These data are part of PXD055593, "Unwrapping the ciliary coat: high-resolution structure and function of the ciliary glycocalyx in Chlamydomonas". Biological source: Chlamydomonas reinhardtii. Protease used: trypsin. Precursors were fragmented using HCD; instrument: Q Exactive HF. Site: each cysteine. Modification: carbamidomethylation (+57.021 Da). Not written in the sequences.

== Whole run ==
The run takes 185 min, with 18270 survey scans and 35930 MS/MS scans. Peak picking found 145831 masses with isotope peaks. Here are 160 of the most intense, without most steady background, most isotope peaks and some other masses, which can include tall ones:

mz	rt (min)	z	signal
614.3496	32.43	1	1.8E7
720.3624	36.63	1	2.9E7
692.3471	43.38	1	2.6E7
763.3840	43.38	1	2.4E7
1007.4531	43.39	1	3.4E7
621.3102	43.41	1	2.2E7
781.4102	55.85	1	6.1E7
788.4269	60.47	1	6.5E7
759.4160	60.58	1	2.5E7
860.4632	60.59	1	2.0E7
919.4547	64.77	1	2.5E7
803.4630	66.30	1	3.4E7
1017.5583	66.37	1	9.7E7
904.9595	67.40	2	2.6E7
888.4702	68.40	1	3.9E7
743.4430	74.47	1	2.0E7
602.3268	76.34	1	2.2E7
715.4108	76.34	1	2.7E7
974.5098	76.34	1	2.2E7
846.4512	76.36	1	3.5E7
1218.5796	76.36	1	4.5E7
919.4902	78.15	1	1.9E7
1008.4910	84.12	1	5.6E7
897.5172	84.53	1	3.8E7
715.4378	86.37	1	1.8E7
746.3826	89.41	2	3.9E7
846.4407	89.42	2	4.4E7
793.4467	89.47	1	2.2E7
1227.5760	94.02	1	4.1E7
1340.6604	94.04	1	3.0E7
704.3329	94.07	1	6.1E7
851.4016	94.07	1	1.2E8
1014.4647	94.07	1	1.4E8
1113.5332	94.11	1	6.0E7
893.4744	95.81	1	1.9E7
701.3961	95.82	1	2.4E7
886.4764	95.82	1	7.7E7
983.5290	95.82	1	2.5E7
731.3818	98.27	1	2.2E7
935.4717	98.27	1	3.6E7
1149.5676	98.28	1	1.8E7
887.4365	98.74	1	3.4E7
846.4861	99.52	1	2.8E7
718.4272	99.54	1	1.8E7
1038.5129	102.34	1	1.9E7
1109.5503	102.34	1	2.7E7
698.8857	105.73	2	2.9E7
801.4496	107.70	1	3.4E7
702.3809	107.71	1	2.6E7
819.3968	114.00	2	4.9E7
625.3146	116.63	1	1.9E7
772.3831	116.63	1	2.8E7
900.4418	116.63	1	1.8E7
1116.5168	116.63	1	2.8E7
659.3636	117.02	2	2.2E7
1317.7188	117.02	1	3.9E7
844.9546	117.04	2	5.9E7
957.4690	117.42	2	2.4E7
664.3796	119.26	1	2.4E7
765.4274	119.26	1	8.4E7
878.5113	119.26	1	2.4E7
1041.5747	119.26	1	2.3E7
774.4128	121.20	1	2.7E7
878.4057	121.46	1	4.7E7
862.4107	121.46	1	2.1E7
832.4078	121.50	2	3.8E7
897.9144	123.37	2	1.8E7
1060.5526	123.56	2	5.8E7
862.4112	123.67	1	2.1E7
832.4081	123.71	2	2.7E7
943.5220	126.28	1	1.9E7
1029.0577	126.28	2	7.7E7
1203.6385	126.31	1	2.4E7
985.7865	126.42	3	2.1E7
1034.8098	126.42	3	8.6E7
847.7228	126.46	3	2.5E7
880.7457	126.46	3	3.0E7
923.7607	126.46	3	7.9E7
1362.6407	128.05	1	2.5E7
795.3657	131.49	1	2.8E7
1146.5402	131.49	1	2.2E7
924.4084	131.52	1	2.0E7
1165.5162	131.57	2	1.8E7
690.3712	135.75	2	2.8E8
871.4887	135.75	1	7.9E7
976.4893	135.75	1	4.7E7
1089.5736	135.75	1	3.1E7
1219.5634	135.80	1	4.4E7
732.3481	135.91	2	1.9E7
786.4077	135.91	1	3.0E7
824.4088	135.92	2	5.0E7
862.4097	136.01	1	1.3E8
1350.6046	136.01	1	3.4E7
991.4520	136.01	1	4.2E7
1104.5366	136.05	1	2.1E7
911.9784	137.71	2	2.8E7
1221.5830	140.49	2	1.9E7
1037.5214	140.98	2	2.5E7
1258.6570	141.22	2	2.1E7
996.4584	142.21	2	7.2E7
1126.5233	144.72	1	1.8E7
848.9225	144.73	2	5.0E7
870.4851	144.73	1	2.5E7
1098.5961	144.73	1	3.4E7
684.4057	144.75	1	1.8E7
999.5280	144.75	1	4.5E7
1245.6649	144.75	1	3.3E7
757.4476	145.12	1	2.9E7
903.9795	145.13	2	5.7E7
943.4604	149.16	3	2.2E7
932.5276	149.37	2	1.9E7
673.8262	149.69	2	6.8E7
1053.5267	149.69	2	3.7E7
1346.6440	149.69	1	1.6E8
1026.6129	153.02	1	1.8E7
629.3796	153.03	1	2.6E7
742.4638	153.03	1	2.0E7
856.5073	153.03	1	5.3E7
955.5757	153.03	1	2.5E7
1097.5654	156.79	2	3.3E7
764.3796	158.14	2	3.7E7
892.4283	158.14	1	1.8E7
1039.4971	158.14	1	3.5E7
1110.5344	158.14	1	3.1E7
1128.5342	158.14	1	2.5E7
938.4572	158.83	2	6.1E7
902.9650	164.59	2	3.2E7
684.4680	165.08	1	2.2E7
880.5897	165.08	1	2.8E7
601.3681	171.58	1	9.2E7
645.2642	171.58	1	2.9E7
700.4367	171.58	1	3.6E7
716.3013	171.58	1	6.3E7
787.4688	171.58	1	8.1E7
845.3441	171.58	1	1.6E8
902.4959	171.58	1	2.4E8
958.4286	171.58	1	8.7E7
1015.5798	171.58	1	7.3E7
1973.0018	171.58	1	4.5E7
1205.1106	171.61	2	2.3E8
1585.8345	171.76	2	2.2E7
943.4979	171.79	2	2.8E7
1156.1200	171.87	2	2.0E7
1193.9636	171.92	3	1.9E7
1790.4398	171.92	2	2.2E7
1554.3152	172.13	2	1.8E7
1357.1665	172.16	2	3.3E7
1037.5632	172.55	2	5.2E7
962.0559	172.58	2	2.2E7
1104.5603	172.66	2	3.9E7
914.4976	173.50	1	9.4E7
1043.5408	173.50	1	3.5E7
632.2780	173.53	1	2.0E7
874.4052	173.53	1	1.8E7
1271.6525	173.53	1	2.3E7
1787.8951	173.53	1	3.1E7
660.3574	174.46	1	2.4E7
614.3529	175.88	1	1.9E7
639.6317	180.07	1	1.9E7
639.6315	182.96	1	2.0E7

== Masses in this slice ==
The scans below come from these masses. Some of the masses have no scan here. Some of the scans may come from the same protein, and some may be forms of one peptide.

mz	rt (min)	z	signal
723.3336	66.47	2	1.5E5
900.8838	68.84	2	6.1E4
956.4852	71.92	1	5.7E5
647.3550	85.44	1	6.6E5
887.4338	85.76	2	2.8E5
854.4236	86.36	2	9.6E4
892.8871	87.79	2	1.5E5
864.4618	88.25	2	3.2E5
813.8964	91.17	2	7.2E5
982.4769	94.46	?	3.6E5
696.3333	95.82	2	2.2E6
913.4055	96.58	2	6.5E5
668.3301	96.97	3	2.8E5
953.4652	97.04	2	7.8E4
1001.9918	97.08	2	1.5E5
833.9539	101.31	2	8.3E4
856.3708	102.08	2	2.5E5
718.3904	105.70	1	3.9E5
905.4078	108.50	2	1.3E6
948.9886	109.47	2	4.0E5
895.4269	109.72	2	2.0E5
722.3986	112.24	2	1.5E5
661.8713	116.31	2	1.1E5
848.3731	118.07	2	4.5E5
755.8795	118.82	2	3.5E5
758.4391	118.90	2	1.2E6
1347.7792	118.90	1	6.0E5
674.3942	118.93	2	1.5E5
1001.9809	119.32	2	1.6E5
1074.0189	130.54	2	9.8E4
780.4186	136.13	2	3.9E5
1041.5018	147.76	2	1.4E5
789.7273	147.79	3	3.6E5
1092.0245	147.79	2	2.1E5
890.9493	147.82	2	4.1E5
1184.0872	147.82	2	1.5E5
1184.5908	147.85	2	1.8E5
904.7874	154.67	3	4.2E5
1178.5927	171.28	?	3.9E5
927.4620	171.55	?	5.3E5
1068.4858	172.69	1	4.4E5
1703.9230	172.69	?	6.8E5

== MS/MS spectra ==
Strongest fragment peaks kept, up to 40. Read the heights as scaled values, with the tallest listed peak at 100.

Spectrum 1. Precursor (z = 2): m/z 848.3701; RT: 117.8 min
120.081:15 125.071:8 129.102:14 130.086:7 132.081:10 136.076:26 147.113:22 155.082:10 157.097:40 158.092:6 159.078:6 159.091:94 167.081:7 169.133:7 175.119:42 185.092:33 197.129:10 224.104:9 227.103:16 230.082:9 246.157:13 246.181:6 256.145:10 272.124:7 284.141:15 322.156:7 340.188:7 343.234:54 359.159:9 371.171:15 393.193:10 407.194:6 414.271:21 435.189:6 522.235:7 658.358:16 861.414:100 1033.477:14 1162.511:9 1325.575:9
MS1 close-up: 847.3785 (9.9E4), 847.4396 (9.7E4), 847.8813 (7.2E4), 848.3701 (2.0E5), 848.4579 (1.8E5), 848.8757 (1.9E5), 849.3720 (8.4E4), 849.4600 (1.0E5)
Peak assignments: {"175.119": "y1 +R", "393.193": "y3 +SM", "522.235": "y4 +E", "861.414": "y7 +PEL", "1033.477": "y9 +GD", "1162.511": "y10 +E", "1325.575": "y11 +Y", "185.092": "b2 +SP", "371.171": "b3 +W", "158.092": "y1-NH3", "167.081": "b2-H2O", "157.097": "a2", "227.103": "int. PE", "256.145": "int. PW-CO", "284.141": "int. PW", "340.188": "int. PEL", "136.076": "immonium Y", "159.091": "immonium W"}
Peptide: SPWYEGDPELESMR
Confidence: confident, 99%
Competing matches: n/a
From: Flagellar associated protein (CHLRE_03g145387v5, A0A2K3DV98)

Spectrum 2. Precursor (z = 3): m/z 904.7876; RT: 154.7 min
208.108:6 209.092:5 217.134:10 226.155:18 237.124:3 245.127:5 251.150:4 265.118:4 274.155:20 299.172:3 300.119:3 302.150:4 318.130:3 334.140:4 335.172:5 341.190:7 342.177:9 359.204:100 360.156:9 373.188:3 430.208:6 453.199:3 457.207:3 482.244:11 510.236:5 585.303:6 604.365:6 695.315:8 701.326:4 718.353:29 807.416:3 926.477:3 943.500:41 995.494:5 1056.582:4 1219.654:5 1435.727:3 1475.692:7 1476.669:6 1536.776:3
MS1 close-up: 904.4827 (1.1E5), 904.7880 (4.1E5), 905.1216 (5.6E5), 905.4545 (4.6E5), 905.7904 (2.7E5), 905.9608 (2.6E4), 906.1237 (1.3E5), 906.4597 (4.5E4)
Peak assignments: {"359.204": "y3 +PSR", "718.353": "y6 +PFD", "943.500": "y8 +PK", "1056.582": "y9 +I", "1219.654": "y10 +Y", "1435.727": "y12 +TD", "1536.776": "y13 +T", "245.127": "y2-NH3", "341.190": "y3-H2O", "342.177": "y3-NH3", "457.207": "y4-NH3", "302.150": "y5-H2O++", "701.326": "y6-NH3", "926.477": "y8-NH3", "208.108": "b2-H2O", "209.092": "b2-NH3", "510.236": "b5-NH3", "695.315": "b7-NH3", "807.416": "b8-H2O", "995.494": "b10-H2O", "1475.692": "b14-H2O", "1476.669": "b14-NH3", "226.155": "int. PK", "237.124": "int. TY-CO", "265.118": "int. TY", "299.172": "int. QGI", "300.119": "int. DPS", "318.130": "int. TTD", "360.156": "int. PFD", "373.188": "int. PFQ", "430.208": "int. GPFQ", "453.199": "int. STYT", "585.303": "int. PKPFD"}
Peptide: QPGPFQGISTYTTDYIPKPFDPSR
Confidence: fairly confident, 90%
Competing matches: n/a
From: Uncharacterized protein (CHLRE_06g278194v5, A8J907)

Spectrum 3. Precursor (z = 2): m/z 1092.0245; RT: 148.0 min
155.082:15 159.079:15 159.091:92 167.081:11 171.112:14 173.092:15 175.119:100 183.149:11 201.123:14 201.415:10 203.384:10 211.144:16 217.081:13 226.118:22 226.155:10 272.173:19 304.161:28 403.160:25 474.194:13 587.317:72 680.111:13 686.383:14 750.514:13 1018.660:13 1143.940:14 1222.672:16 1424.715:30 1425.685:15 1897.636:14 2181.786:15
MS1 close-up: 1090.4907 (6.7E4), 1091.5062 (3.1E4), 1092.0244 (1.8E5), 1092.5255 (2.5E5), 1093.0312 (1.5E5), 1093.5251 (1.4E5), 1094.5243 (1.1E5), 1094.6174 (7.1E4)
Peak assignments: {"175.119": "y1 +R", "587.317": "y5", "686.383": "y6 +V", "1222.672": "y12", "1424.715": "y14 +SD", "217.081": "b2 +TD", "403.160": "b3 +W", "474.194": "b4 +A", "171.112": "int. AV", "183.149": "int. PL-CO", "201.123": "int. LS", "211.144": "int. PL", "159.091": "immonium W"}
Peptide: TDWAADVSDAASHAVVPLSDR
Confidence: fairly confident, 90%
Competing matches: n/a
From: Radial spoke protein 10 (CHLRE_16g690450v5, A0A2K3CU78)

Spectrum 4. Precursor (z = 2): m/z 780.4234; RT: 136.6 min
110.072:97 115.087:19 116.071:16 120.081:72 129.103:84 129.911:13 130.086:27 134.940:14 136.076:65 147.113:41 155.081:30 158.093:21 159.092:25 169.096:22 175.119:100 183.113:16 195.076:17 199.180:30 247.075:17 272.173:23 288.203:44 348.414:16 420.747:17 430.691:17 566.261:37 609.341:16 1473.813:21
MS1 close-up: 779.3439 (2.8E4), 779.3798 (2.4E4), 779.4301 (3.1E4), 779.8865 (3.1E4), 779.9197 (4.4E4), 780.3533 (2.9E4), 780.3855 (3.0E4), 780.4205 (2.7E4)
Peak assignments: nothing assigned
Peptide: none found

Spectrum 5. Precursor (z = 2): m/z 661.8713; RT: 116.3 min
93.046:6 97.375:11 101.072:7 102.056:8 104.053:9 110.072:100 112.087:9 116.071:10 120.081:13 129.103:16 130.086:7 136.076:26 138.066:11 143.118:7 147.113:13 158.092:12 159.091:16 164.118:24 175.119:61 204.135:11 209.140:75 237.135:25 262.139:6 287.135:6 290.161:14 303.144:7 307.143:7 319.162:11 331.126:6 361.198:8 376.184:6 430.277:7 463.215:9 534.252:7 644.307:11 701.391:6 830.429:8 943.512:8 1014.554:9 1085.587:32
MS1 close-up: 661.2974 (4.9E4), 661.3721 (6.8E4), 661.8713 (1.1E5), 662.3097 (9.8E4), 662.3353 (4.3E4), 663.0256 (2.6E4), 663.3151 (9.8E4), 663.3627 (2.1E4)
Peak assignments: {"147.113": "y1 +K", "943.512": "y11", "1014.554": "y12 +A", "1085.587": "y13 +A", "237.135": "b2 +HV", "129.103": "y1-H2O", "130.086": "y1-NH3", "290.161": "b3-H2O", "361.198": "b4-H2O", "209.140": "a2", "102.056": "immonium E", "110.072": "immonium H"}
Peptide: HVAAEAAAAAAAVAK as its M+1 isotope
Confidence: fairly confident, 90%
Competing matches: n/a
From: Tbc2 translation factor, chloroplastic (CHLRE_13g603250v5, A0A2K3D182)

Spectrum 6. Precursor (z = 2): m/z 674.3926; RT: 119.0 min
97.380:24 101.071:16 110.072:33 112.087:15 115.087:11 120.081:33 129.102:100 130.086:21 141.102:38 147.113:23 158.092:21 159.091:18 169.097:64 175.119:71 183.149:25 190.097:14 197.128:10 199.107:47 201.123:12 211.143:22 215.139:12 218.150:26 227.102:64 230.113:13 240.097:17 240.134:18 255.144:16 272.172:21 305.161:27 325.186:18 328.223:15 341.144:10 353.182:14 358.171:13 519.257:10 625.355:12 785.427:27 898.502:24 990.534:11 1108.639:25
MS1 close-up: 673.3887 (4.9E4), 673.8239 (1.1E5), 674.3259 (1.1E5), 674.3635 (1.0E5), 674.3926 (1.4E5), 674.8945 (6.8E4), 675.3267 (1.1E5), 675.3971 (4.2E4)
Peak assignments: {"175.119": "y1 +R", "272.172": "y2 +P", "785.427": "y8", "898.502": "y9 +L", "1108.639": "y11 +PL", "169.097": "b2 +PA", "240.134": "b3 +A", "158.092": "y1-NH3", "255.144": "y2-NH3", "141.102": "a2", "112.087": "immonium R-NH3"}
Peptide: PAAPLLGSNAALPR
Confidence: fairly confident, 85%
Competing matches: n/a
From: Uncharacterized protein (CHLRE_06g278194v5, A8J907)

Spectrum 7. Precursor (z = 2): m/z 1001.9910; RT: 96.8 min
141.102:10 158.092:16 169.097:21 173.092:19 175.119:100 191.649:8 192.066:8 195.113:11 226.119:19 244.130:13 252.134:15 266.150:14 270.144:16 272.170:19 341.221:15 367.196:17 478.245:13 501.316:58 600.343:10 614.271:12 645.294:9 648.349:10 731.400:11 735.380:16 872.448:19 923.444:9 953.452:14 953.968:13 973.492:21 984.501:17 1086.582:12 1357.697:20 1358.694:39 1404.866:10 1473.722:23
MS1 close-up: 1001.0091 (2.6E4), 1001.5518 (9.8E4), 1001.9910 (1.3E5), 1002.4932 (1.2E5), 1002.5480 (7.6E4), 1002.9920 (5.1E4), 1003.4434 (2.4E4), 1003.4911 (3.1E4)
Peak assignments: {"175.119": "y1 +R", "478.245": "y4 +ATM", "648.349": "y6 +AV", "735.380": "y7 +S", "872.448": "y8 +H", "973.492": "y9 +T", "1086.582": "y10 +I", "1358.694": "y13 +GTN", "1473.722": "y14 +D", "953.452": "y18++", "195.113": "b2 +PP", "266.150": "b3 +A", "367.196": "b4 +T", "645.294": "b6 +YD", "158.092": "y1-NH3", "141.102": "int. PA-CO", "169.097": "int. PA", "173.092": "int. AT", "252.134": "int. PAT-H2O", "270.144": "int. PAT"}
Peptide: PPATYDGTNITHSAVATMR
Confidence: confident, 99%
Competing matches: n/a
From: Uncharacterized protein (CHLRE_08g372350v5, A8JEU9)

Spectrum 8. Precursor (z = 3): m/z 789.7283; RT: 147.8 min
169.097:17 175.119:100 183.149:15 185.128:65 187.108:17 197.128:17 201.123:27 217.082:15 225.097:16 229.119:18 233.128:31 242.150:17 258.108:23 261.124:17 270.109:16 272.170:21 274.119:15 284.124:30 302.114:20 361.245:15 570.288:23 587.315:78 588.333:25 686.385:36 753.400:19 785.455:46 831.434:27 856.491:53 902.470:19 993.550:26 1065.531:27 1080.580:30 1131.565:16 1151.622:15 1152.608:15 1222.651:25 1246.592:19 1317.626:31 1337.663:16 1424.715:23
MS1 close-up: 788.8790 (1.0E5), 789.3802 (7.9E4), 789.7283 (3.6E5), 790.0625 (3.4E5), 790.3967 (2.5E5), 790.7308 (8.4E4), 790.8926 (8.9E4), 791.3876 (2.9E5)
Relative to scan 3, the neutral mass is about 184.13 Da heavier. The two peak together, so the shorter may have broken off the longer in the ion source. Recurring here: scan 3's y1, y5, y6, y12 and y14.
Peak assignments: {"175.119": "y1 +R", "587.315": "y5", "686.385": "y6 +V", "785.455": "y7 +V", "856.491": "y8 +A", "993.550": "y9 +H", "1080.580": "y10 +S", "1151.622": "y11 +A", "1222.651": "y12 +A", "1424.715": "y14 +SD", "185.128": "b2 +IA", "570.288": "y5-NH3", "169.097": "int. VS-H2O", "187.108": "int. VS", "197.128": "int. VP", "201.123": "int. LS", "217.082": "int. TD", "225.097": "int. SH", "258.108": "int. AAD", "274.119": "int. DW-CO", "302.114": "int. DW"}
Peptide: IATDWAADVSDAASHAVVPLSDR
Confidence: confident, 99%
Competing matches: n/a
From: Radial spoke protein 10 (CHLRE_16g690450v5, A0A2K3CU78)

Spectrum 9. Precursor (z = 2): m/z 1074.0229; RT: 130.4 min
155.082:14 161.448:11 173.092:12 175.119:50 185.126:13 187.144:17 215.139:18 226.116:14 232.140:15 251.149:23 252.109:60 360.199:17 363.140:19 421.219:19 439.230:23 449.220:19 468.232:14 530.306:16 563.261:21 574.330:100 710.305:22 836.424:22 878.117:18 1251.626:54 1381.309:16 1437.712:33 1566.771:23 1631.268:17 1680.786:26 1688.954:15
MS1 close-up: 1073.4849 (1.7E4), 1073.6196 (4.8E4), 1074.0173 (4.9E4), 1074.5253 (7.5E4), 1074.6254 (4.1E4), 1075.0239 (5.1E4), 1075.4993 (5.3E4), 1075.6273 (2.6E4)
Peak assignments: {"175.119": "y1 +R", "232.140": "y2 +G", "360.199": "y3 +Q", "574.330": "y5 +TI", "836.424": "y7 +FD", "1251.626": "y11", "1437.712": "y12 +W", "1566.771": "y13 +E", "1680.786": "y14 +N", "710.305": "b6", "449.220": "b4-H2O", "563.261": "b5-H2O", "187.144": "int. TI-CO", "215.139": "int. TI", "251.149": "int. LH", "252.109": "int. HN"}
Peptide: ESLHNEWSTQVFDTIQGR
Confidence: confident, 99%
Competing matches: n/a
From: Flagellar associated protein (CHLRE_03g145387v5, A0A2K3DV98)

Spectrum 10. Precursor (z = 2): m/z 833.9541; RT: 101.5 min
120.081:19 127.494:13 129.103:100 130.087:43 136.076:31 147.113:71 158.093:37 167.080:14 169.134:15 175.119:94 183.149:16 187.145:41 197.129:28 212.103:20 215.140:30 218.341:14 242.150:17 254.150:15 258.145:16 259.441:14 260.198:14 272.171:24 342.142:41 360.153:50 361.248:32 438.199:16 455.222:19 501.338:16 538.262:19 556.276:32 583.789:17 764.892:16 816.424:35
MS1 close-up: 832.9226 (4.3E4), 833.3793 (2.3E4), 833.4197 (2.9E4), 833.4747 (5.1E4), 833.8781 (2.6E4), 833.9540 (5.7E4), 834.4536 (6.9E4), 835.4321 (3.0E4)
Peak assignments: nothing assigned
Peptide: none found

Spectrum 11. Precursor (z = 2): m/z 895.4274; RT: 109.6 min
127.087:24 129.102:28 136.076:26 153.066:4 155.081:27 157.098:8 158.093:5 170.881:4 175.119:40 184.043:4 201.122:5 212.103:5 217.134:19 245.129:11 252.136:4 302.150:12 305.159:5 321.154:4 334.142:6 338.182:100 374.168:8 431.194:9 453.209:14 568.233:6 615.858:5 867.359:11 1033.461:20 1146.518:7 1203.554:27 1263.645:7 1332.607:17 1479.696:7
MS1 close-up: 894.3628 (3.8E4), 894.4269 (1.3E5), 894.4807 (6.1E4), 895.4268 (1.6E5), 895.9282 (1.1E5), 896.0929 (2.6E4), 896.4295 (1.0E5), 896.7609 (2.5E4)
Peak assignments: {"175.119": "y1 +R", "338.182": "y2 +Y", "453.209": "y3 +D", "568.233": "y4 +D", "1033.461": "y8", "1203.554": "y10 +GL", "1332.607": "y11 +E", "157.098": "b2 +GV", "158.093": "y1-NH3", "321.154": "y2-NH3", "129.102": "a2", "127.087": "int. GP-CO", "155.081": "int. GP", "201.122": "int. LS", "217.134": "int. PF-CO", "245.129": "int. PF", "302.150": "int. GPF", "334.142": "int. FEG", "374.168": "int. PFE", "431.194": "int. GPFE", "136.076": "immonium Y"}
Peptide: GVGPFEGLSSYKDDYR
Confidence: confident, 99%
Competing matches: n/a
From: Uncharacterized protein (CHLRE_06g278194v5, A8J907)

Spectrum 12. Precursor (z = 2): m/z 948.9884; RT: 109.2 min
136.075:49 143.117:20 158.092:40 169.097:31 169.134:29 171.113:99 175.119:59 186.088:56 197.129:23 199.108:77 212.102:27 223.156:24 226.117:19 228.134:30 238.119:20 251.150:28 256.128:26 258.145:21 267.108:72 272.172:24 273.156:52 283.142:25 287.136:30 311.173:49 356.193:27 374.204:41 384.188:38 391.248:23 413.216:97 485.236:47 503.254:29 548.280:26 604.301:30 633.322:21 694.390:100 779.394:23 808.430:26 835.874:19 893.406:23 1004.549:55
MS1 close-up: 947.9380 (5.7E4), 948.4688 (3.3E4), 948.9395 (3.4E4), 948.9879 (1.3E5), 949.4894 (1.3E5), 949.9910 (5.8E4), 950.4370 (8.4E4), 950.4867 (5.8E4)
Peak assignments: {"413.216": "y3 +HEK", "694.390": "y6 +PAL", "808.430": "y7 +N", "1004.549": "y9 +PV", "199.108": "b2 +TP", "485.236": "b5 +TGQ", "893.406": "b8 +FFN", "258.145": "y2-H2O", "171.113": "a2", "238.119": "int. PTG-H2O", "256.128": "int. PTG", "283.142": "int. NPA", "287.136": "int. TGQ", "311.173": "int. NPV", "384.188": "int. PTGQ", "548.280": "int. PALHE"}
Peptide: TPTGQFFNPVNPALHEK
Confidence: fairly confident, 90%
Competing matches: n/a
From: Uncharacterized protein (CHLRE_08g372350v5, A8JEU9)

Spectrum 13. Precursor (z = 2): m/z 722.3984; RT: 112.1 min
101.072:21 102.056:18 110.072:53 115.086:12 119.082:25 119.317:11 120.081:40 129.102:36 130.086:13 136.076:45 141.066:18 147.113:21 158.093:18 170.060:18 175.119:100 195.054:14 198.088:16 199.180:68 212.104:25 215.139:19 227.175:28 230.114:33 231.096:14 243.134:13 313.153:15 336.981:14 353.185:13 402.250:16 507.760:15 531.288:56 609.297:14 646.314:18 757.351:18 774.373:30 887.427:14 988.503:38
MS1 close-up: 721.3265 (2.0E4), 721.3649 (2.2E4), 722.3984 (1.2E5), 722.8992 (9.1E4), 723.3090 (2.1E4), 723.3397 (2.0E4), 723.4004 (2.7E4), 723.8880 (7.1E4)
Peak assignments: {"175.119": "y1 +R", "402.250": "y3 +LN", "531.288": "y4 +E", "646.314": "y5 +D", "774.373": "y6 +Q", "988.503": "y8 +TL", "227.175": "b2 +LL", "158.093": "y1-NH3", "757.351": "y6-NH3", "199.180": "a2", "212.104": "int. TQ-H2O", "215.139": "int. LT", "230.114": "int. TQ", "243.134": "int. EL", "101.072": "immonium Q", "102.056": "immonium E"}
Peptide: LLTQTLQDELNR
Confidence: confident, 99%
Competing matches: n/a
From: Flagellar associated protein (CHLRE_03g145387v5, A0A2K3DV98)

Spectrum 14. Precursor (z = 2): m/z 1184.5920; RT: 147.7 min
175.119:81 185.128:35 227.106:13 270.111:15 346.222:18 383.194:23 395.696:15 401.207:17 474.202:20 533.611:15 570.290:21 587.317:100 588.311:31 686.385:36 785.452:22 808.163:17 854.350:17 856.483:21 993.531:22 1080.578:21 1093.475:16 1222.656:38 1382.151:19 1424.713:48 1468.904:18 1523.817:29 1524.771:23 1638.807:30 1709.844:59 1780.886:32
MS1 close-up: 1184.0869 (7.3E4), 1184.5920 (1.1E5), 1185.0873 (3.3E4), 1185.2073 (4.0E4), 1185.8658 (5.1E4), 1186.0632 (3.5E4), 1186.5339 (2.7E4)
Peak assignments: {"175.119": "y1 +R", "587.317": "y5", "686.385": "y6 +V", "785.452": "y7 +V", "856.483": "y8 +A", "1080.578": "y10 +SH", "1222.656": "y12 +AA", "1424.713": "y14 +SD", "1638.807": "y16 +DV", "1709.844": "y17 +A", "1780.886": "y18 +A", "185.128": "b2 +IA", "401.207": "b4 +TD", "570.290": "y5-NH3", "383.194": "b4-H2O"}
Peptide: IATDWAADVSDAASHAVVPLSDR as its M+1 isotope
Confidence: confident, 99%
Competing matches: n/a
From: Radial spoke protein 10 (CHLRE_16g690450v5, A0A2K3CU78)

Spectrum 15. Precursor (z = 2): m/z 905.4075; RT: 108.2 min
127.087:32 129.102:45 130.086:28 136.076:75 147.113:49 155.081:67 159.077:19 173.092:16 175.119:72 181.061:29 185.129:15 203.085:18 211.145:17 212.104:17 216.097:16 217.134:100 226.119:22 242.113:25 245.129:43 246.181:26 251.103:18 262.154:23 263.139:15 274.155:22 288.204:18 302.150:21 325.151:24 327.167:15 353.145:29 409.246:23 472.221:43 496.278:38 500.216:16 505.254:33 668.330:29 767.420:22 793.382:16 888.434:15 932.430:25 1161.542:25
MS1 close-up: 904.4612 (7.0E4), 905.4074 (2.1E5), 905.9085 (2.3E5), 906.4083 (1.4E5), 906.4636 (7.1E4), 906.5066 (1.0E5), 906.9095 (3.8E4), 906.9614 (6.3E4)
Peak assignments: {"147.113": "y1 +K", "246.181": "y2 +V", "409.246": "y3 +Y", "496.278": "y4 +S", "668.330": "y6 +GD", "932.430": "y8 +TY", "1161.542": "y11 +GAT", "129.102": "y1-H2O", "130.086": "y1-NH3", "353.145": "b4-H2O", "500.216": "b5-H2O", "242.113": "int. SGP", "302.150": "int. GPF", "136.076": "immonium Y"}
Peptide: ESGPFMGATTYGDSYVK
Confidence: fairly confident, 90%
Competing matches: n/a
From: Uncharacterized protein (CHLRE_06g278194v5, A8J907)

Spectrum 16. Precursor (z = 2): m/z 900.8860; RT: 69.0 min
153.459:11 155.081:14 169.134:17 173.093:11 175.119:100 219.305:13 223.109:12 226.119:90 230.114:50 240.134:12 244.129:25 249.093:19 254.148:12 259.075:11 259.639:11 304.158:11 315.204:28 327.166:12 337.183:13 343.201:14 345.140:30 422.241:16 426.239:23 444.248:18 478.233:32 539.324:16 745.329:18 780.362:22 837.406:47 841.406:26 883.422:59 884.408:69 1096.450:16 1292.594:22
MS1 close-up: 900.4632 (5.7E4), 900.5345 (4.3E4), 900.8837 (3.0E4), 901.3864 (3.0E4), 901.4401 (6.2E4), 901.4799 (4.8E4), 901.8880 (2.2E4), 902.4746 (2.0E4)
Peak assignments: {"175.119": "y1 +R", "780.362": "y8", "1096.450": "y12", "1292.594": "y14 +PV", "249.093": "b2 +M[+15.9949]T"}
Peptide: M[+15.9949]TMEPVGSGDGSEGAGFR
Confidence: tentative, 60%
Competing matches: MTM[+15.9949]EPVGSGDGSEGAGFR (doubtful, 10%)
Too few site-determining ions to place the modification firmly.
From: Radial spoke protein 10 (CHLRE_16g690450v5, A0A2K3CU78), if the peptide is right

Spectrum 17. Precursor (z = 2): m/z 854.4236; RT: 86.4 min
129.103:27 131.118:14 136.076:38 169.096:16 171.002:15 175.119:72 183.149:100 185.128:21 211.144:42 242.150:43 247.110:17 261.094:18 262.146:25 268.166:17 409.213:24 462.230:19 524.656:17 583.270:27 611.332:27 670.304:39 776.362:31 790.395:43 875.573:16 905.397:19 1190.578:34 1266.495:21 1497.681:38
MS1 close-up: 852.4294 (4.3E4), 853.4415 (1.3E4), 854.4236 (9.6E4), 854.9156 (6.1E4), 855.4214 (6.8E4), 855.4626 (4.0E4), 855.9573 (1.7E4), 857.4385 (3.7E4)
Peak assignments: {"175.119": "y1 +R", "462.230": "y4 +AES", "905.397": "y8", "1497.681": "y14", "211.144": "b2 +PI", "268.166": "b3 +G", "183.149": "a2", "185.128": "int. AL", "136.076": "immonium Y"}
Peptide: PIGSYTALEGQEAESR
Confidence: fairly confident, 90%
Competing matches: n/a
From: Uncharacterized protein (CHLRE_08g372350v5, A8JEU9)

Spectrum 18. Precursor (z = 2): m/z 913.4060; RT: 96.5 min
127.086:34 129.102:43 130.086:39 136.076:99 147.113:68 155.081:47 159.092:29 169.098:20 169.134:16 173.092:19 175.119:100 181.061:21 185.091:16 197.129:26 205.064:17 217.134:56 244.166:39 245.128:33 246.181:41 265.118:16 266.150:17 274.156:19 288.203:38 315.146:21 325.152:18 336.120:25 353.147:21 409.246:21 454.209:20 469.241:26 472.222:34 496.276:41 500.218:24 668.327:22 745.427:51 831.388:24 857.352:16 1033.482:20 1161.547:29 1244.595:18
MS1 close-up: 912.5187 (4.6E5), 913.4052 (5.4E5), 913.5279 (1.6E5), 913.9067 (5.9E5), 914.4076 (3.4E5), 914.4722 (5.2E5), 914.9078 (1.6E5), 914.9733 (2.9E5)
Relative to scan 15, this peptide measures about 16.00 Da heavier. The peaks in common include scan 15's y1, y2, y3, y4, y6 and y11.
Peak assignments: {"147.113": "y1 +K", "246.181": "y2 +V", "409.246": "y3 +Y", "496.276": "y4 +S", "668.327": "y6 +GD", "831.388": "y7 +Y", "1033.482": "y9 +TT", "1161.547": "y11 +GA", "129.102": "y1-H2O", "130.086": "y1-NH3", "353.147": "b4-H2O", "500.218": "b5-H2O", "336.120": "int. YGD", "136.076": "immonium Y"}
Peptide: ESGPFM[+15.9949]GATTYGDSYVK
Confidence: confident, 99%
Competing matches: n/a
From: Uncharacterized protein (CHLRE_06g278194v5, A8J907)

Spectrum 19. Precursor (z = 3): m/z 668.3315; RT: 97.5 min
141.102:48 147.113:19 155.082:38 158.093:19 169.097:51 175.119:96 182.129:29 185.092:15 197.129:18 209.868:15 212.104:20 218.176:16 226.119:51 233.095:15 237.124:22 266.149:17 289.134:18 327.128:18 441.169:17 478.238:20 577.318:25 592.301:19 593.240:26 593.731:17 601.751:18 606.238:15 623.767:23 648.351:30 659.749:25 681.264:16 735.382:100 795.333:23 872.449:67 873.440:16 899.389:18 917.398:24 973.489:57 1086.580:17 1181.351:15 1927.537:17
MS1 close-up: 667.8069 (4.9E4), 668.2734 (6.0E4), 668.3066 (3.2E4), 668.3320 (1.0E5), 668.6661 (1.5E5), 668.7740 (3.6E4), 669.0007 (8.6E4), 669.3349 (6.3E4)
Same neutral mass as scan 7, in a different charge state. Recurring here: scan 7's b3, y1, y4, y6, y7, y8, y9 and y10.
Peak assignments: {"175.119": "y1 +R", "478.238": "y4 +ATM", "577.318": "y5 +V", "648.351": "y6 +A", "735.382": "y7 +S", "872.449": "y8 +H", "973.489": "y9 +T", "1086.580": "y10 +I", "266.149": "b3 +PPA", "917.398": "b9", "158.093": "y1-NH3", "289.134": "y2-NH3", "592.301": "y11-NH3++", "899.389": "b9-H2O", "141.102": "int. PA-CO", "169.097": "int. PA", "233.095": "int. TM"}
Peptide: PPATYDGTNITHSAVATMR
Confidence: confident, 98%
Competing matches: n/a
From: Uncharacterized protein (CHLRE_08g372350v5, A8JEU9)

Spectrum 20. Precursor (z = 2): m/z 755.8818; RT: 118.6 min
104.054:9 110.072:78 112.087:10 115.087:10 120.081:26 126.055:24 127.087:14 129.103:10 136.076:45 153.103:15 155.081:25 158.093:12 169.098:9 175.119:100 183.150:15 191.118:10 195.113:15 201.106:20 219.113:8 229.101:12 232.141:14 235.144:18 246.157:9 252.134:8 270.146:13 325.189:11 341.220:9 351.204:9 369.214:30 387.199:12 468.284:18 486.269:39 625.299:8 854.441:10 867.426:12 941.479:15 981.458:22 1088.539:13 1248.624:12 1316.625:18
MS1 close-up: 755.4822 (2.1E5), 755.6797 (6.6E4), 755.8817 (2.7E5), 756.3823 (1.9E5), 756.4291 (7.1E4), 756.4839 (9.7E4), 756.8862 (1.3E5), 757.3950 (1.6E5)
Peak assignments: {"175.119": "y1 +R", "232.141": "y2 +G", "625.299": "y5 +TYE", "867.426": "y7 +EL", "981.458": "y8 +N", "1248.624": "y11 +GPL", "158.093": "y1-NH3", "235.144": "a2", "325.189": "int. PLN", "112.087": "immonium R-NH3", "136.076": "immonium Y"}
Peptide: VYGPLNELTYEGR
Confidence: confident, 99%
Competing matches: n/a
From: Flagellar associated protein (CHLRE_03g145387v5, A0A2K3DV98)

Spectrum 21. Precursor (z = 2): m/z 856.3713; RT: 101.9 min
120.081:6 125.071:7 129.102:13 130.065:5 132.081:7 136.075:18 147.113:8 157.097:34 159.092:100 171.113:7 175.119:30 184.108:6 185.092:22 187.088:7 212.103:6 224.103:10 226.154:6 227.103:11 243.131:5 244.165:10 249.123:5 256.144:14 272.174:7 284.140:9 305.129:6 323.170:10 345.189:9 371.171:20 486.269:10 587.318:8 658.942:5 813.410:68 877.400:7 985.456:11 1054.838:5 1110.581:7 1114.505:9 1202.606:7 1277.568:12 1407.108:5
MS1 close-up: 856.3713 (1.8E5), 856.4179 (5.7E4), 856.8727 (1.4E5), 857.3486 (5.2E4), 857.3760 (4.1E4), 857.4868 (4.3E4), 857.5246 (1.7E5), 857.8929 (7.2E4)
Peak assignments: {"175.119": "y1 +R", "877.400": "y7", "185.092": "b2 +SP", "371.171": "b3 +W", "305.129": "y2-NH3", "345.189": "y3-CH4SO", "587.318": "y5-CH4SO", "813.410": "y7-CH4SO", "985.456": "y9-CH4SO", "1114.505": "y10-CH4SO", "1277.568": "y11-CH4SO", "157.097": "a2", "227.103": "int. PE", "256.144": "int. PW-CO", "284.140": "int. PW", "136.075": "immonium Y", "159.092": "immonium W"}
Peptide: SPWYEGDPELESM[+15.9949]R
Confidence: doubtful, 30%
Competing matches: n/a
From: Flagellar associated protein (CHLRE_03g145387v5, A0A2K3DV98), if the peptide is right

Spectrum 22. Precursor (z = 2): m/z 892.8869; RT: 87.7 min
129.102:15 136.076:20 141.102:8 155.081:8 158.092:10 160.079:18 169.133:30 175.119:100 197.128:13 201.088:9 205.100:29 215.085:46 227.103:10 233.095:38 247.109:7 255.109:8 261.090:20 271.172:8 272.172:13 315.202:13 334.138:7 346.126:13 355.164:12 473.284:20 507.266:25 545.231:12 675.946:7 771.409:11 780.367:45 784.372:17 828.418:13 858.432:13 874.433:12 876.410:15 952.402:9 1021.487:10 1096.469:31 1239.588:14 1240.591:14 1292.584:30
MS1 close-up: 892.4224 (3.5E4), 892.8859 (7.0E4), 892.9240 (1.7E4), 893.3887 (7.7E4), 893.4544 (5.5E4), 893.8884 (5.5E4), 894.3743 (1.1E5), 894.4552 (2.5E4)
Peak assignments: {"175.119": "y1 +R", "507.266": "y5", "780.367": "y8 +GSE", "952.402": "y10 +GD", "1096.469": "y12 +GS", "1292.584": "y14 +PV", "233.095": "b2 +MT", "158.092": "y1-NH3", "215.085": "b2-H2O", "346.126": "b3-H2O", "205.100": "a2", "169.133": "int. PV-CO", "197.128": "int. PV", "227.103": "int. EP", "261.090": "int. ME"}
Peptide: MTMEPVGSGDGSEGAGFR
Confidence: fairly confident, 90%
Competing matches: n/a
From: Radial spoke protein 10 (CHLRE_16g690450v5, A0A2K3CU78)

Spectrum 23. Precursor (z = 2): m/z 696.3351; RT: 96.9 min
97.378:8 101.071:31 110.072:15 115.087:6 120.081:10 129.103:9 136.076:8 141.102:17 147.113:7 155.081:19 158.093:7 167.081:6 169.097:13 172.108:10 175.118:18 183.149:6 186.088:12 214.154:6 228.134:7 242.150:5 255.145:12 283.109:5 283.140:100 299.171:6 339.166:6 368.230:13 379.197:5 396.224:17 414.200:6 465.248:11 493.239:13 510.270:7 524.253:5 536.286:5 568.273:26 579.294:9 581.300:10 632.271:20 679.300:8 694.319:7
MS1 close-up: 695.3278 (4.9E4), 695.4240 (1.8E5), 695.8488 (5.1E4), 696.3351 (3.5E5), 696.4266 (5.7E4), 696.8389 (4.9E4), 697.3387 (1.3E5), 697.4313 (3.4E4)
Peak assignments: {"175.118": "y1 +R", "579.294": "y5", "694.319": "y6 +D", "169.097": "b2 +PA", "158.093": "y1-NH3", "141.102": "a2", "120.081": "immonium F"}
Peptide: PAEGPFVDATTMR
Confidence: leaning, 80%
Competing matches: n/a
From: Uncharacterized protein (CHLRE_06g278194v5, A8J907), if the peptide is right

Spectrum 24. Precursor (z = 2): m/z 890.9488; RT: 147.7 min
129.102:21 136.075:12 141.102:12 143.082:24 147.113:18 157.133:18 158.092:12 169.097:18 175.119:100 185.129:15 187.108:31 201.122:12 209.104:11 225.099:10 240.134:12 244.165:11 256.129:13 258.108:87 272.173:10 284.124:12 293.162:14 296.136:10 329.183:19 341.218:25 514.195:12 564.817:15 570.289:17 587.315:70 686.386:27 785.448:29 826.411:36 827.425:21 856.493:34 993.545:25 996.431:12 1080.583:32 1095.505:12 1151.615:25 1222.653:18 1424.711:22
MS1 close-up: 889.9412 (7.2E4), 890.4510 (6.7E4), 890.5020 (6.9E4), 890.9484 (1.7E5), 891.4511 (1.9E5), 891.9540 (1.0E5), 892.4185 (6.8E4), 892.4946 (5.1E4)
Against scan 3, this peptide measures about 402.15 Da lighter. Shared peaks include scan 3's y1, y5, y6, y12 and y14.
Peak assignments: {"175.119": "y1 +R", "587.315": "y5", "686.386": "y6 +V", "785.448": "y7 +V", "856.493": "y8 +A", "993.545": "y9 +H", "1080.583": "y10 +S", "1151.615": "y11 +A", "1222.653": "y12 +A", "1424.711": "y14 +SD", "143.082": "b2 +AA", "258.108": "b3 +D", "996.431": "b11", "1095.505": "b12 +V", "158.092": "y1-NH3", "570.289": "y5-NH3", "169.097": "int. VS-H2O", "187.108": "int. VS", "201.122": "int. LS", "209.104": "int. HA", "225.099": "int. SH", "296.136": "int. ASH"}
Peptide: AADVSDAASHAVVPLSDR
Confidence: confident, 99%
Competing matches: n/a
From: Radial spoke protein 10 (CHLRE_16g690450v5, A0A2K3CU78)

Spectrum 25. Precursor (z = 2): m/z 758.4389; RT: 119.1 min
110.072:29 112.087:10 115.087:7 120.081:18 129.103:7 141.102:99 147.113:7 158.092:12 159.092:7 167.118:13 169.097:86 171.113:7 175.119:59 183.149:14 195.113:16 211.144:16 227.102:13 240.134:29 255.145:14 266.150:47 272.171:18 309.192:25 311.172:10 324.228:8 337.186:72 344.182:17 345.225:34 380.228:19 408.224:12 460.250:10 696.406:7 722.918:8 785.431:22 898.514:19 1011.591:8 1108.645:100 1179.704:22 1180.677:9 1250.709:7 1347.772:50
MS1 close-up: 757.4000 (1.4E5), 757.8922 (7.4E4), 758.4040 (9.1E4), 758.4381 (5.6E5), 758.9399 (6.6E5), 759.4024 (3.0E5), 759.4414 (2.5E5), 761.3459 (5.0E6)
Against scan 6, this peptide measures about 168.09 Da heavier. Shared peaks include that scan's y1, y2, y8, y9 and y11. Moved by the same mass: scan 6's b2 to 337.186 (b4 here), b3 to 408.224 (b5 here).
Peak assignments: {"175.119": "y1 +R", "272.171": "y2 +P", "785.431": "y8", "898.514": "y9 +L", "1011.591": "y10 +L", "1108.645": "y11 +P", "1250.709": "y13 +AA", "1347.772": "y14 +P", "722.918": "y15++ +P", "169.097": "b2 +AP", "266.150": "b3 +P", "337.186": "b4 +A", "408.224": "b5 +A", "158.092": "y1-NH3", "255.145": "y2-NH3", "141.102": "a2", "309.192": "a4", "380.228": "a5", "167.118": "int. PP-CO", "171.113": "int. LG", "183.149": "int. PL-CO", "195.113": "int. PP", "211.144": "int. PL", "240.134": "int. PAA", "324.228": "int. PLL", "112.087": "immonium R-NH3"}
Peptide: APPAAPLLGSNAALPR
Confidence: confident, 99%
Competing matches: n/a
From: Uncharacterized protein (CHLRE_06g278194v5, A8J907)

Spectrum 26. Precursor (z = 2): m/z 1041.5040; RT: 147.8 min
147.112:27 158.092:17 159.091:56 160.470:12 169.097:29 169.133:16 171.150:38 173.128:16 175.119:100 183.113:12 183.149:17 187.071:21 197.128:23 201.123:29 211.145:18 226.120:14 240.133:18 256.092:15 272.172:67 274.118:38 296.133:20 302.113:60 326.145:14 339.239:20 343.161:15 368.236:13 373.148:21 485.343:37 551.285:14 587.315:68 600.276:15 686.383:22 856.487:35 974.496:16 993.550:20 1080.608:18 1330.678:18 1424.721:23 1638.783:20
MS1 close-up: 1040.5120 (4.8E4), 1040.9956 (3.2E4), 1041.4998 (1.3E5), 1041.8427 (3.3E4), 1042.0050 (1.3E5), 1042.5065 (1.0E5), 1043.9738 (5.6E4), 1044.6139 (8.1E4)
Relative to scan 3, this peptide measures about 101.04 Da lighter. Recurring here: that scan's y1, y5, y6 and y14. Moved by the same mass: scan 3's b3 to 302.113 (b2 here), b4 to 373.148 (b3 here).
Peak assignments: {"175.119": "y1 +R", "587.315": "y5", "686.383": "y6 +V", "856.487": "y8 +AV", "993.550": "y9 +H", "1424.721": "y14", "1638.783": "y16 +DV", "302.113": "b2 +DW", "373.148": "b3 +A", "158.092": "y1-NH3", "274.118": "a2", "169.133": "int. VP-CO", "173.128": "int. LS-CO", "183.113": "int. LS-H2O", "183.149": "int. PL-CO", "187.071": "int. AD", "197.128": "int. VP", "201.123": "int. LS", "211.145": "int. PL", "296.133": "int. ASH", "159.091": "immonium W"}
Peptide: DWAADVSDAASHAVVPLSDR
Confidence: fairly confident, 90%
Competing matches: n/a
From: Radial spoke protein 10 (CHLRE_16g690450v5, A0A2K3CU78)

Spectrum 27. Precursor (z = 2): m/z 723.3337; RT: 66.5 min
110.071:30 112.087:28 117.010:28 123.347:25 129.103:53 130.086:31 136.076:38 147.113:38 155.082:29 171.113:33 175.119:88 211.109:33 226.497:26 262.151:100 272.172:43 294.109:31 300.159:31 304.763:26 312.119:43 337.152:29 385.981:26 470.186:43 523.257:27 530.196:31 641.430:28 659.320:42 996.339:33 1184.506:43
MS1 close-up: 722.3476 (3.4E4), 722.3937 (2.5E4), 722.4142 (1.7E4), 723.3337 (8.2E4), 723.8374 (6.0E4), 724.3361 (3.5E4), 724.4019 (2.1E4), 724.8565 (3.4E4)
Peak assignments: nothing assigned
Peptide: no confident match

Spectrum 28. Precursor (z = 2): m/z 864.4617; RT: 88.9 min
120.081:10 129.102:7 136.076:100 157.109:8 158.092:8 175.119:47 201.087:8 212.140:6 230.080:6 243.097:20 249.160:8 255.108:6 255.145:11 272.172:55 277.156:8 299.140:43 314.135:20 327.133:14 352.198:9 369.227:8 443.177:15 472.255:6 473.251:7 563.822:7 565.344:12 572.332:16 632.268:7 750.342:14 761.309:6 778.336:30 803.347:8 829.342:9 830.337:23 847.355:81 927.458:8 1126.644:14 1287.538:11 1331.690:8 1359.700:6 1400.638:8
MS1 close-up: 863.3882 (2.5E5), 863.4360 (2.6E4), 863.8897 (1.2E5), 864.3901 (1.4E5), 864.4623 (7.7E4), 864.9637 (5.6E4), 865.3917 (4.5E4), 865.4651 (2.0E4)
Peak assignments: {"175.119": "y1 +R", "272.172": "y2 +P", "369.227": "y3 +P", "565.344": "y5 +PV", "572.332": "y10++", "243.097": "b2 +[+42.0106]-AE", "314.135": "b3 +A", "443.177": "b4 +E", "1359.700": "b13", "157.109": "y1-H2O", "158.092": "y1-NH3", "255.145": "y2-NH3", "352.198": "y3-NH3", "1126.644": "y10-NH3", "563.822": "y10-NH3++", "1331.690": "a13"}
Peptide: [+42.0106]-AEAEAAPPVREPVPPR
Confidence: confident, 99%
Competing matches: n/a
From: SUI1 domain-containing protein (CHLRE_07g353550v5, A0A2K3DLH8)

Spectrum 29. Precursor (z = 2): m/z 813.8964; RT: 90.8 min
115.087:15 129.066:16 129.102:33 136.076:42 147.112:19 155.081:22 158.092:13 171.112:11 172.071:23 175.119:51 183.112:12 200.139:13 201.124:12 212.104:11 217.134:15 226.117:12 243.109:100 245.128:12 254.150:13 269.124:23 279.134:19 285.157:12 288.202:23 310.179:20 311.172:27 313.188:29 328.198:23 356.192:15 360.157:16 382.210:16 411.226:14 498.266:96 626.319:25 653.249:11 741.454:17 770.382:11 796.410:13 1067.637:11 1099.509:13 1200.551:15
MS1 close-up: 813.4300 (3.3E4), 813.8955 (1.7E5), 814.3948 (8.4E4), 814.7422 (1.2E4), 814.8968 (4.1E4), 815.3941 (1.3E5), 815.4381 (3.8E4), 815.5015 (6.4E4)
Peak assignments: {"147.112": "y1 +K", "310.179": "y2 +Y", "411.226": "y3 +T", "626.319": "y6 +GAS", "1099.509": "y11", "1200.551": "y12 +T", "129.066": "b2 +AG", "243.109": "b3 +N", "356.192": "b4 +L", "129.102": "y1-H2O", "328.198": "a4", "212.104": "int. GGP", "285.157": "int. GNL", "360.157": "int. PFD", "136.076": "immonium Y"}
Peptide: AGNLATGGPFDGASTYK
Confidence: confident, 99%
Competing matches: n/a
From: Uncharacterized protein (CHLRE_06g278194v5, A8J907)

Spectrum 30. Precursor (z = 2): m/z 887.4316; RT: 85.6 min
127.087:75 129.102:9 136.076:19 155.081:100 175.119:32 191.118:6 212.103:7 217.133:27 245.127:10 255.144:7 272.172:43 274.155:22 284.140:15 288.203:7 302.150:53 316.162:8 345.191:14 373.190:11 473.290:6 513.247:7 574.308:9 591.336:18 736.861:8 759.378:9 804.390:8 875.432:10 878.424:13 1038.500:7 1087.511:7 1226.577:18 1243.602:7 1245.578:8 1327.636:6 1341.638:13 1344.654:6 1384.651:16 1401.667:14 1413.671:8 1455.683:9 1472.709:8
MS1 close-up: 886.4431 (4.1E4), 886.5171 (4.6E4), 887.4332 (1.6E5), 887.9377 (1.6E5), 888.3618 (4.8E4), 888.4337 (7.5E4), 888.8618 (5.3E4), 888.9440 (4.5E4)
Peak assignments: {"175.119": "y1 +R", "272.172": "y2 +P", "591.336": "y4 +YR", "1243.602": "y10", "1344.654": "y11 +T", "1401.667": "y12 +G", "1472.709": "y13 +A", "736.861": "y13++", "155.081": "b2 +GP", "302.150": "b3 +F", "373.190": "b4 +A", "255.144": "y2-NH3", "574.308": "y4-NH3", "875.432": "y7-NH3", "1038.500": "y8-NH3", "1226.577": "y10-NH3", "1327.636": "y11-NH3", "1384.651": "y12-NH3", "1455.683": "y13-NH3", "284.140": "b3-H2O", "513.247": "b6-H2O", "127.087": "a2", "274.155": "a3", "345.191": "a4", "878.424": "precursor-H2O++", "217.133": "int. PF-CO", "245.127": "int. PF", "136.076": "immonium Y"}
Peptide: GPFAGTSTYATEYRPR
Confidence: confident, 99%
Competing matches: n/a
From: Uncharacterized protein (CHLRE_06g278194v5, A8J907)

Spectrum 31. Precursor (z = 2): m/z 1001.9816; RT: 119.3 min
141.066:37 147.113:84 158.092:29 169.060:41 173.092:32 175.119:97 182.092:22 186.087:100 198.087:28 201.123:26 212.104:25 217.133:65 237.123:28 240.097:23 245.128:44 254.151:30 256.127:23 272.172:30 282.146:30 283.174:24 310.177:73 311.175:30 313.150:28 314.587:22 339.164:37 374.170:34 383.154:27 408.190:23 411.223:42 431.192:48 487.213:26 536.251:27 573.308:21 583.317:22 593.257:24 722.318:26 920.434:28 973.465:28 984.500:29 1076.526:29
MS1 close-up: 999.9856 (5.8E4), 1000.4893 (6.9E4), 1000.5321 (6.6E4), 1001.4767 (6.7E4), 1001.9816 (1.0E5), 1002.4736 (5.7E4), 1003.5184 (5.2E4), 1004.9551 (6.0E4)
Peak assignments: {"147.113": "y1 +K", "310.177": "y2 +Y", "411.223": "y3 +T", "583.317": "y5 +TA", "920.434": "y8 +SSY", "1076.526": "y10 +GV", "169.060": "b2 +AN[-17.0265]", "282.146": "b3 +L", "339.164": "b4 +G", "536.251": "b7-H2O", "141.066": "a2", "254.151": "a3", "212.104": "int. GGP", "313.150": "int. TGGP", "374.170": "int. PFE", "431.192": "int. GPFE"}
Peptide: AN[-17.0265]LGTGGPFEGVSSYTATYK
Confidence: doubtful, 35%
Competing matches: n/a
From: Uncharacterized protein (CHLRE_06g278194v5, A8J907), if the peptide is right

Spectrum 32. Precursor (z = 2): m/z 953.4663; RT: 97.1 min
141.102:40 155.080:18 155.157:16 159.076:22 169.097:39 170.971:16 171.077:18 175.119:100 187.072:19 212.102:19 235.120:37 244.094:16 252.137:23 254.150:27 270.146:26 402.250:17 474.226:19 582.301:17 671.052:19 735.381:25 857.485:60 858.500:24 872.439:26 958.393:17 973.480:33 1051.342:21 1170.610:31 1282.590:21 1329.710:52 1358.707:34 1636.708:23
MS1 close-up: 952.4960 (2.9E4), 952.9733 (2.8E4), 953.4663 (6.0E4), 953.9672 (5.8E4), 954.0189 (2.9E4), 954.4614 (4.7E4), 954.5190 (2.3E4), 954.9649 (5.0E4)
Relative to scan 7, this peptide measures about 97.05 Da lighter. Recurring here: that scan's y1, y7, y8 and y9. Shifted by that mass: that scan's b3 to 169.097 (b2 here), b4 to 270.146 (b3 here).
Peak assignments: {"175.119": "y1 +R", "735.381": "y7", "872.439": "y8 +H", "973.480": "y9 +T", "169.097": "b2 +PA", "270.146": "b3 +T", "252.137": "b3-H2O", "141.102": "a2"}
Peptide: PATYDGTNITHSAVATMR
Confidence: fairly confident, 90%
Competing matches: n/a
From: Uncharacterized protein (CHLRE_08g372350v5, A8JEU9)

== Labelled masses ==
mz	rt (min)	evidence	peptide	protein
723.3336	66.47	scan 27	unknown	-
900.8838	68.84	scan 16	M[+15.9949]TMEPVGSGDGSEGAGFR (uncertain)	Radial spoke protein 10 (A0A2K3CU78), if the peptide is right
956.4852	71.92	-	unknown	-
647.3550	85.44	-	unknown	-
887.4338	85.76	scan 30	GPFAGTSTYATEYRPR	Uncharacterized protein (A8J907)
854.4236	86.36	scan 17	PIGSYTALEGQEAESR	Uncharacterized protein (A8JEU9)
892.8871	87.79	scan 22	MTMEPVGSGDGSEGAGFR	Radial spoke protein 10 (A0A2K3CU78)
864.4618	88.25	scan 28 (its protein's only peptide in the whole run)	[+42.0106]-AEAEAAPPVREPVPPR	SUI1 domain-containing protein (A0A2K3DLH8) (rests on one peptide)
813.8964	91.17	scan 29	AGNLATGGPFDGASTYK	Uncharacterized protein (A8J907)
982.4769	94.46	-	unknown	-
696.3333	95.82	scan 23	PAEGPFVDATTMR (uncertain)	Uncharacterized protein (A8J907), if the peptide is right
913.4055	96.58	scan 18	ESGPFM[+15.9949]GATTYGDSYVK	Uncharacterized protein (A8J907)
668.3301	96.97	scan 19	PPATYDGTNITHSAVATMR	Uncharacterized protein (A8JEU9)
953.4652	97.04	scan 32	PATYDGTNITHSAVATMR	Uncharacterized protein (A8JEU9)
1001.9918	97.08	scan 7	PPATYDGTNITHSAVATMR	Uncharacterized protein (A8JEU9)
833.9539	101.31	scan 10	unknown	-
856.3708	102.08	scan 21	SPWYEGDPELESM[+15.9949]R (only a guess)	Flagellar associated protein (A0A2K3DV98), if the peptide is right
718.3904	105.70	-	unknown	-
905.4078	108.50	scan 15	ESGPFMGATTYGDSYVK	Uncharacterized protein (A8J907)
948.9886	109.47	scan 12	TPTGQFFNPVNPALHEK	Uncharacterized protein (A8JEU9)
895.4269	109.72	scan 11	GVGPFEGLSSYKDDYR	Uncharacterized protein (A8J907)
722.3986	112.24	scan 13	LLTQTLQDELNR	Flagellar associated protein (A0A2K3DV98)
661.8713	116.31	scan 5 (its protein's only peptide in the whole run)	HVAAEAAAAAAAVAK as its M+1 isotope	Tbc2 translation factor, chloroplastic (A0A2K3D182) (rests on one peptide)
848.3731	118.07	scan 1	SPWYEGDPELESMR	Flagellar associated protein (A0A2K3DV98)
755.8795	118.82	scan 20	VYGPLNELTYEGR	Flagellar associated protein (A0A2K3DV98)
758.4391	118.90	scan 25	APPAAPLLGSNAALPR	Uncharacterized protein (A8J907)
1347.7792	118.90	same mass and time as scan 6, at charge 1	PAAPLLGSNAALPR	Uncharacterized protein (A8J907)
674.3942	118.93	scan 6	PAAPLLGSNAALPR	Uncharacterized protein (A8J907)
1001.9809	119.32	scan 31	AN[-17.0265]LGTGGPFEGVSSYTATYK (only a guess)	Uncharacterized protein (A8J907), if the peptide is right
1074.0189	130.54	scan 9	ESLHNEWSTQVFDTIQGR	Flagellar associated protein (A0A2K3DV98)
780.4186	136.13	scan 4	unknown	-
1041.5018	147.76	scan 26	DWAADVSDAASHAVVPLSDR	Radial spoke protein 10 (A0A2K3CU78)
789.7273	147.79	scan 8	IATDWAADVSDAASHAVVPLSDR	Radial spoke protein 10 (A0A2K3CU78)
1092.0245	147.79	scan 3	TDWAADVSDAASHAVVPLSDR	Radial spoke protein 10 (A0A2K3CU78)
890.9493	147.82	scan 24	AADVSDAASHAVVPLSDR	Radial spoke protein 10 (A0A2K3CU78)
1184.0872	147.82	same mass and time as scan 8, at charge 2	IATDWAADVSDAASHAVVPLSDR	Radial spoke protein 10 (A0A2K3CU78)
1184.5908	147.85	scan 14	IATDWAADVSDAASHAVVPLSDR as its M+1 isotope	Radial spoke protein 10 (A0A2K3CU78)
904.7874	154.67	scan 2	QPGPFQGISTYTTDYIPKPFDPSR	Uncharacterized protein (A8J907)
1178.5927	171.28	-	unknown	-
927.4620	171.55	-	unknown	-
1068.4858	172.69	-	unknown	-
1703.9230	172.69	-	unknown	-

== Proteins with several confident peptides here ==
- Scans 1, 9, 13 and 20: 4 peptides of Flagellar associated protein (CHLRE_03g145387v5, A0A2K3DV98). These scans cover residues 15-39, 49-62 and 139-156 of its 528 residues. Scan 21 may belong here too.
- Scans 2, 6, 11, 15, 18, 25, 29 and 30: 7 peptides of Uncharacterized protein (CHLRE_06g278194v5, A8J907). These scans cover residues 166-181, 188-203, 277-292, 309-325, 372-388 and 414-437 of its 457 residues. Scans 23 and 31 may belong here too.
- Scans 3, 8, 14, 22, 24 and 26: 5 peptides of Radial spoke protein 10 (CHLRE_16g690450v5, A0A2K3CU78). These scans cover residues 596-613 and 647-669 of its 761 residues. Scan 16 may belong here too.
- Scans 7, 12, 17, 19 and 32: 4 peptides of Uncharacterized protein (CHLRE_08g372350v5, A8JEU9). These scans cover residues 60-75, 86-102 and 105-123 of its 256 residues.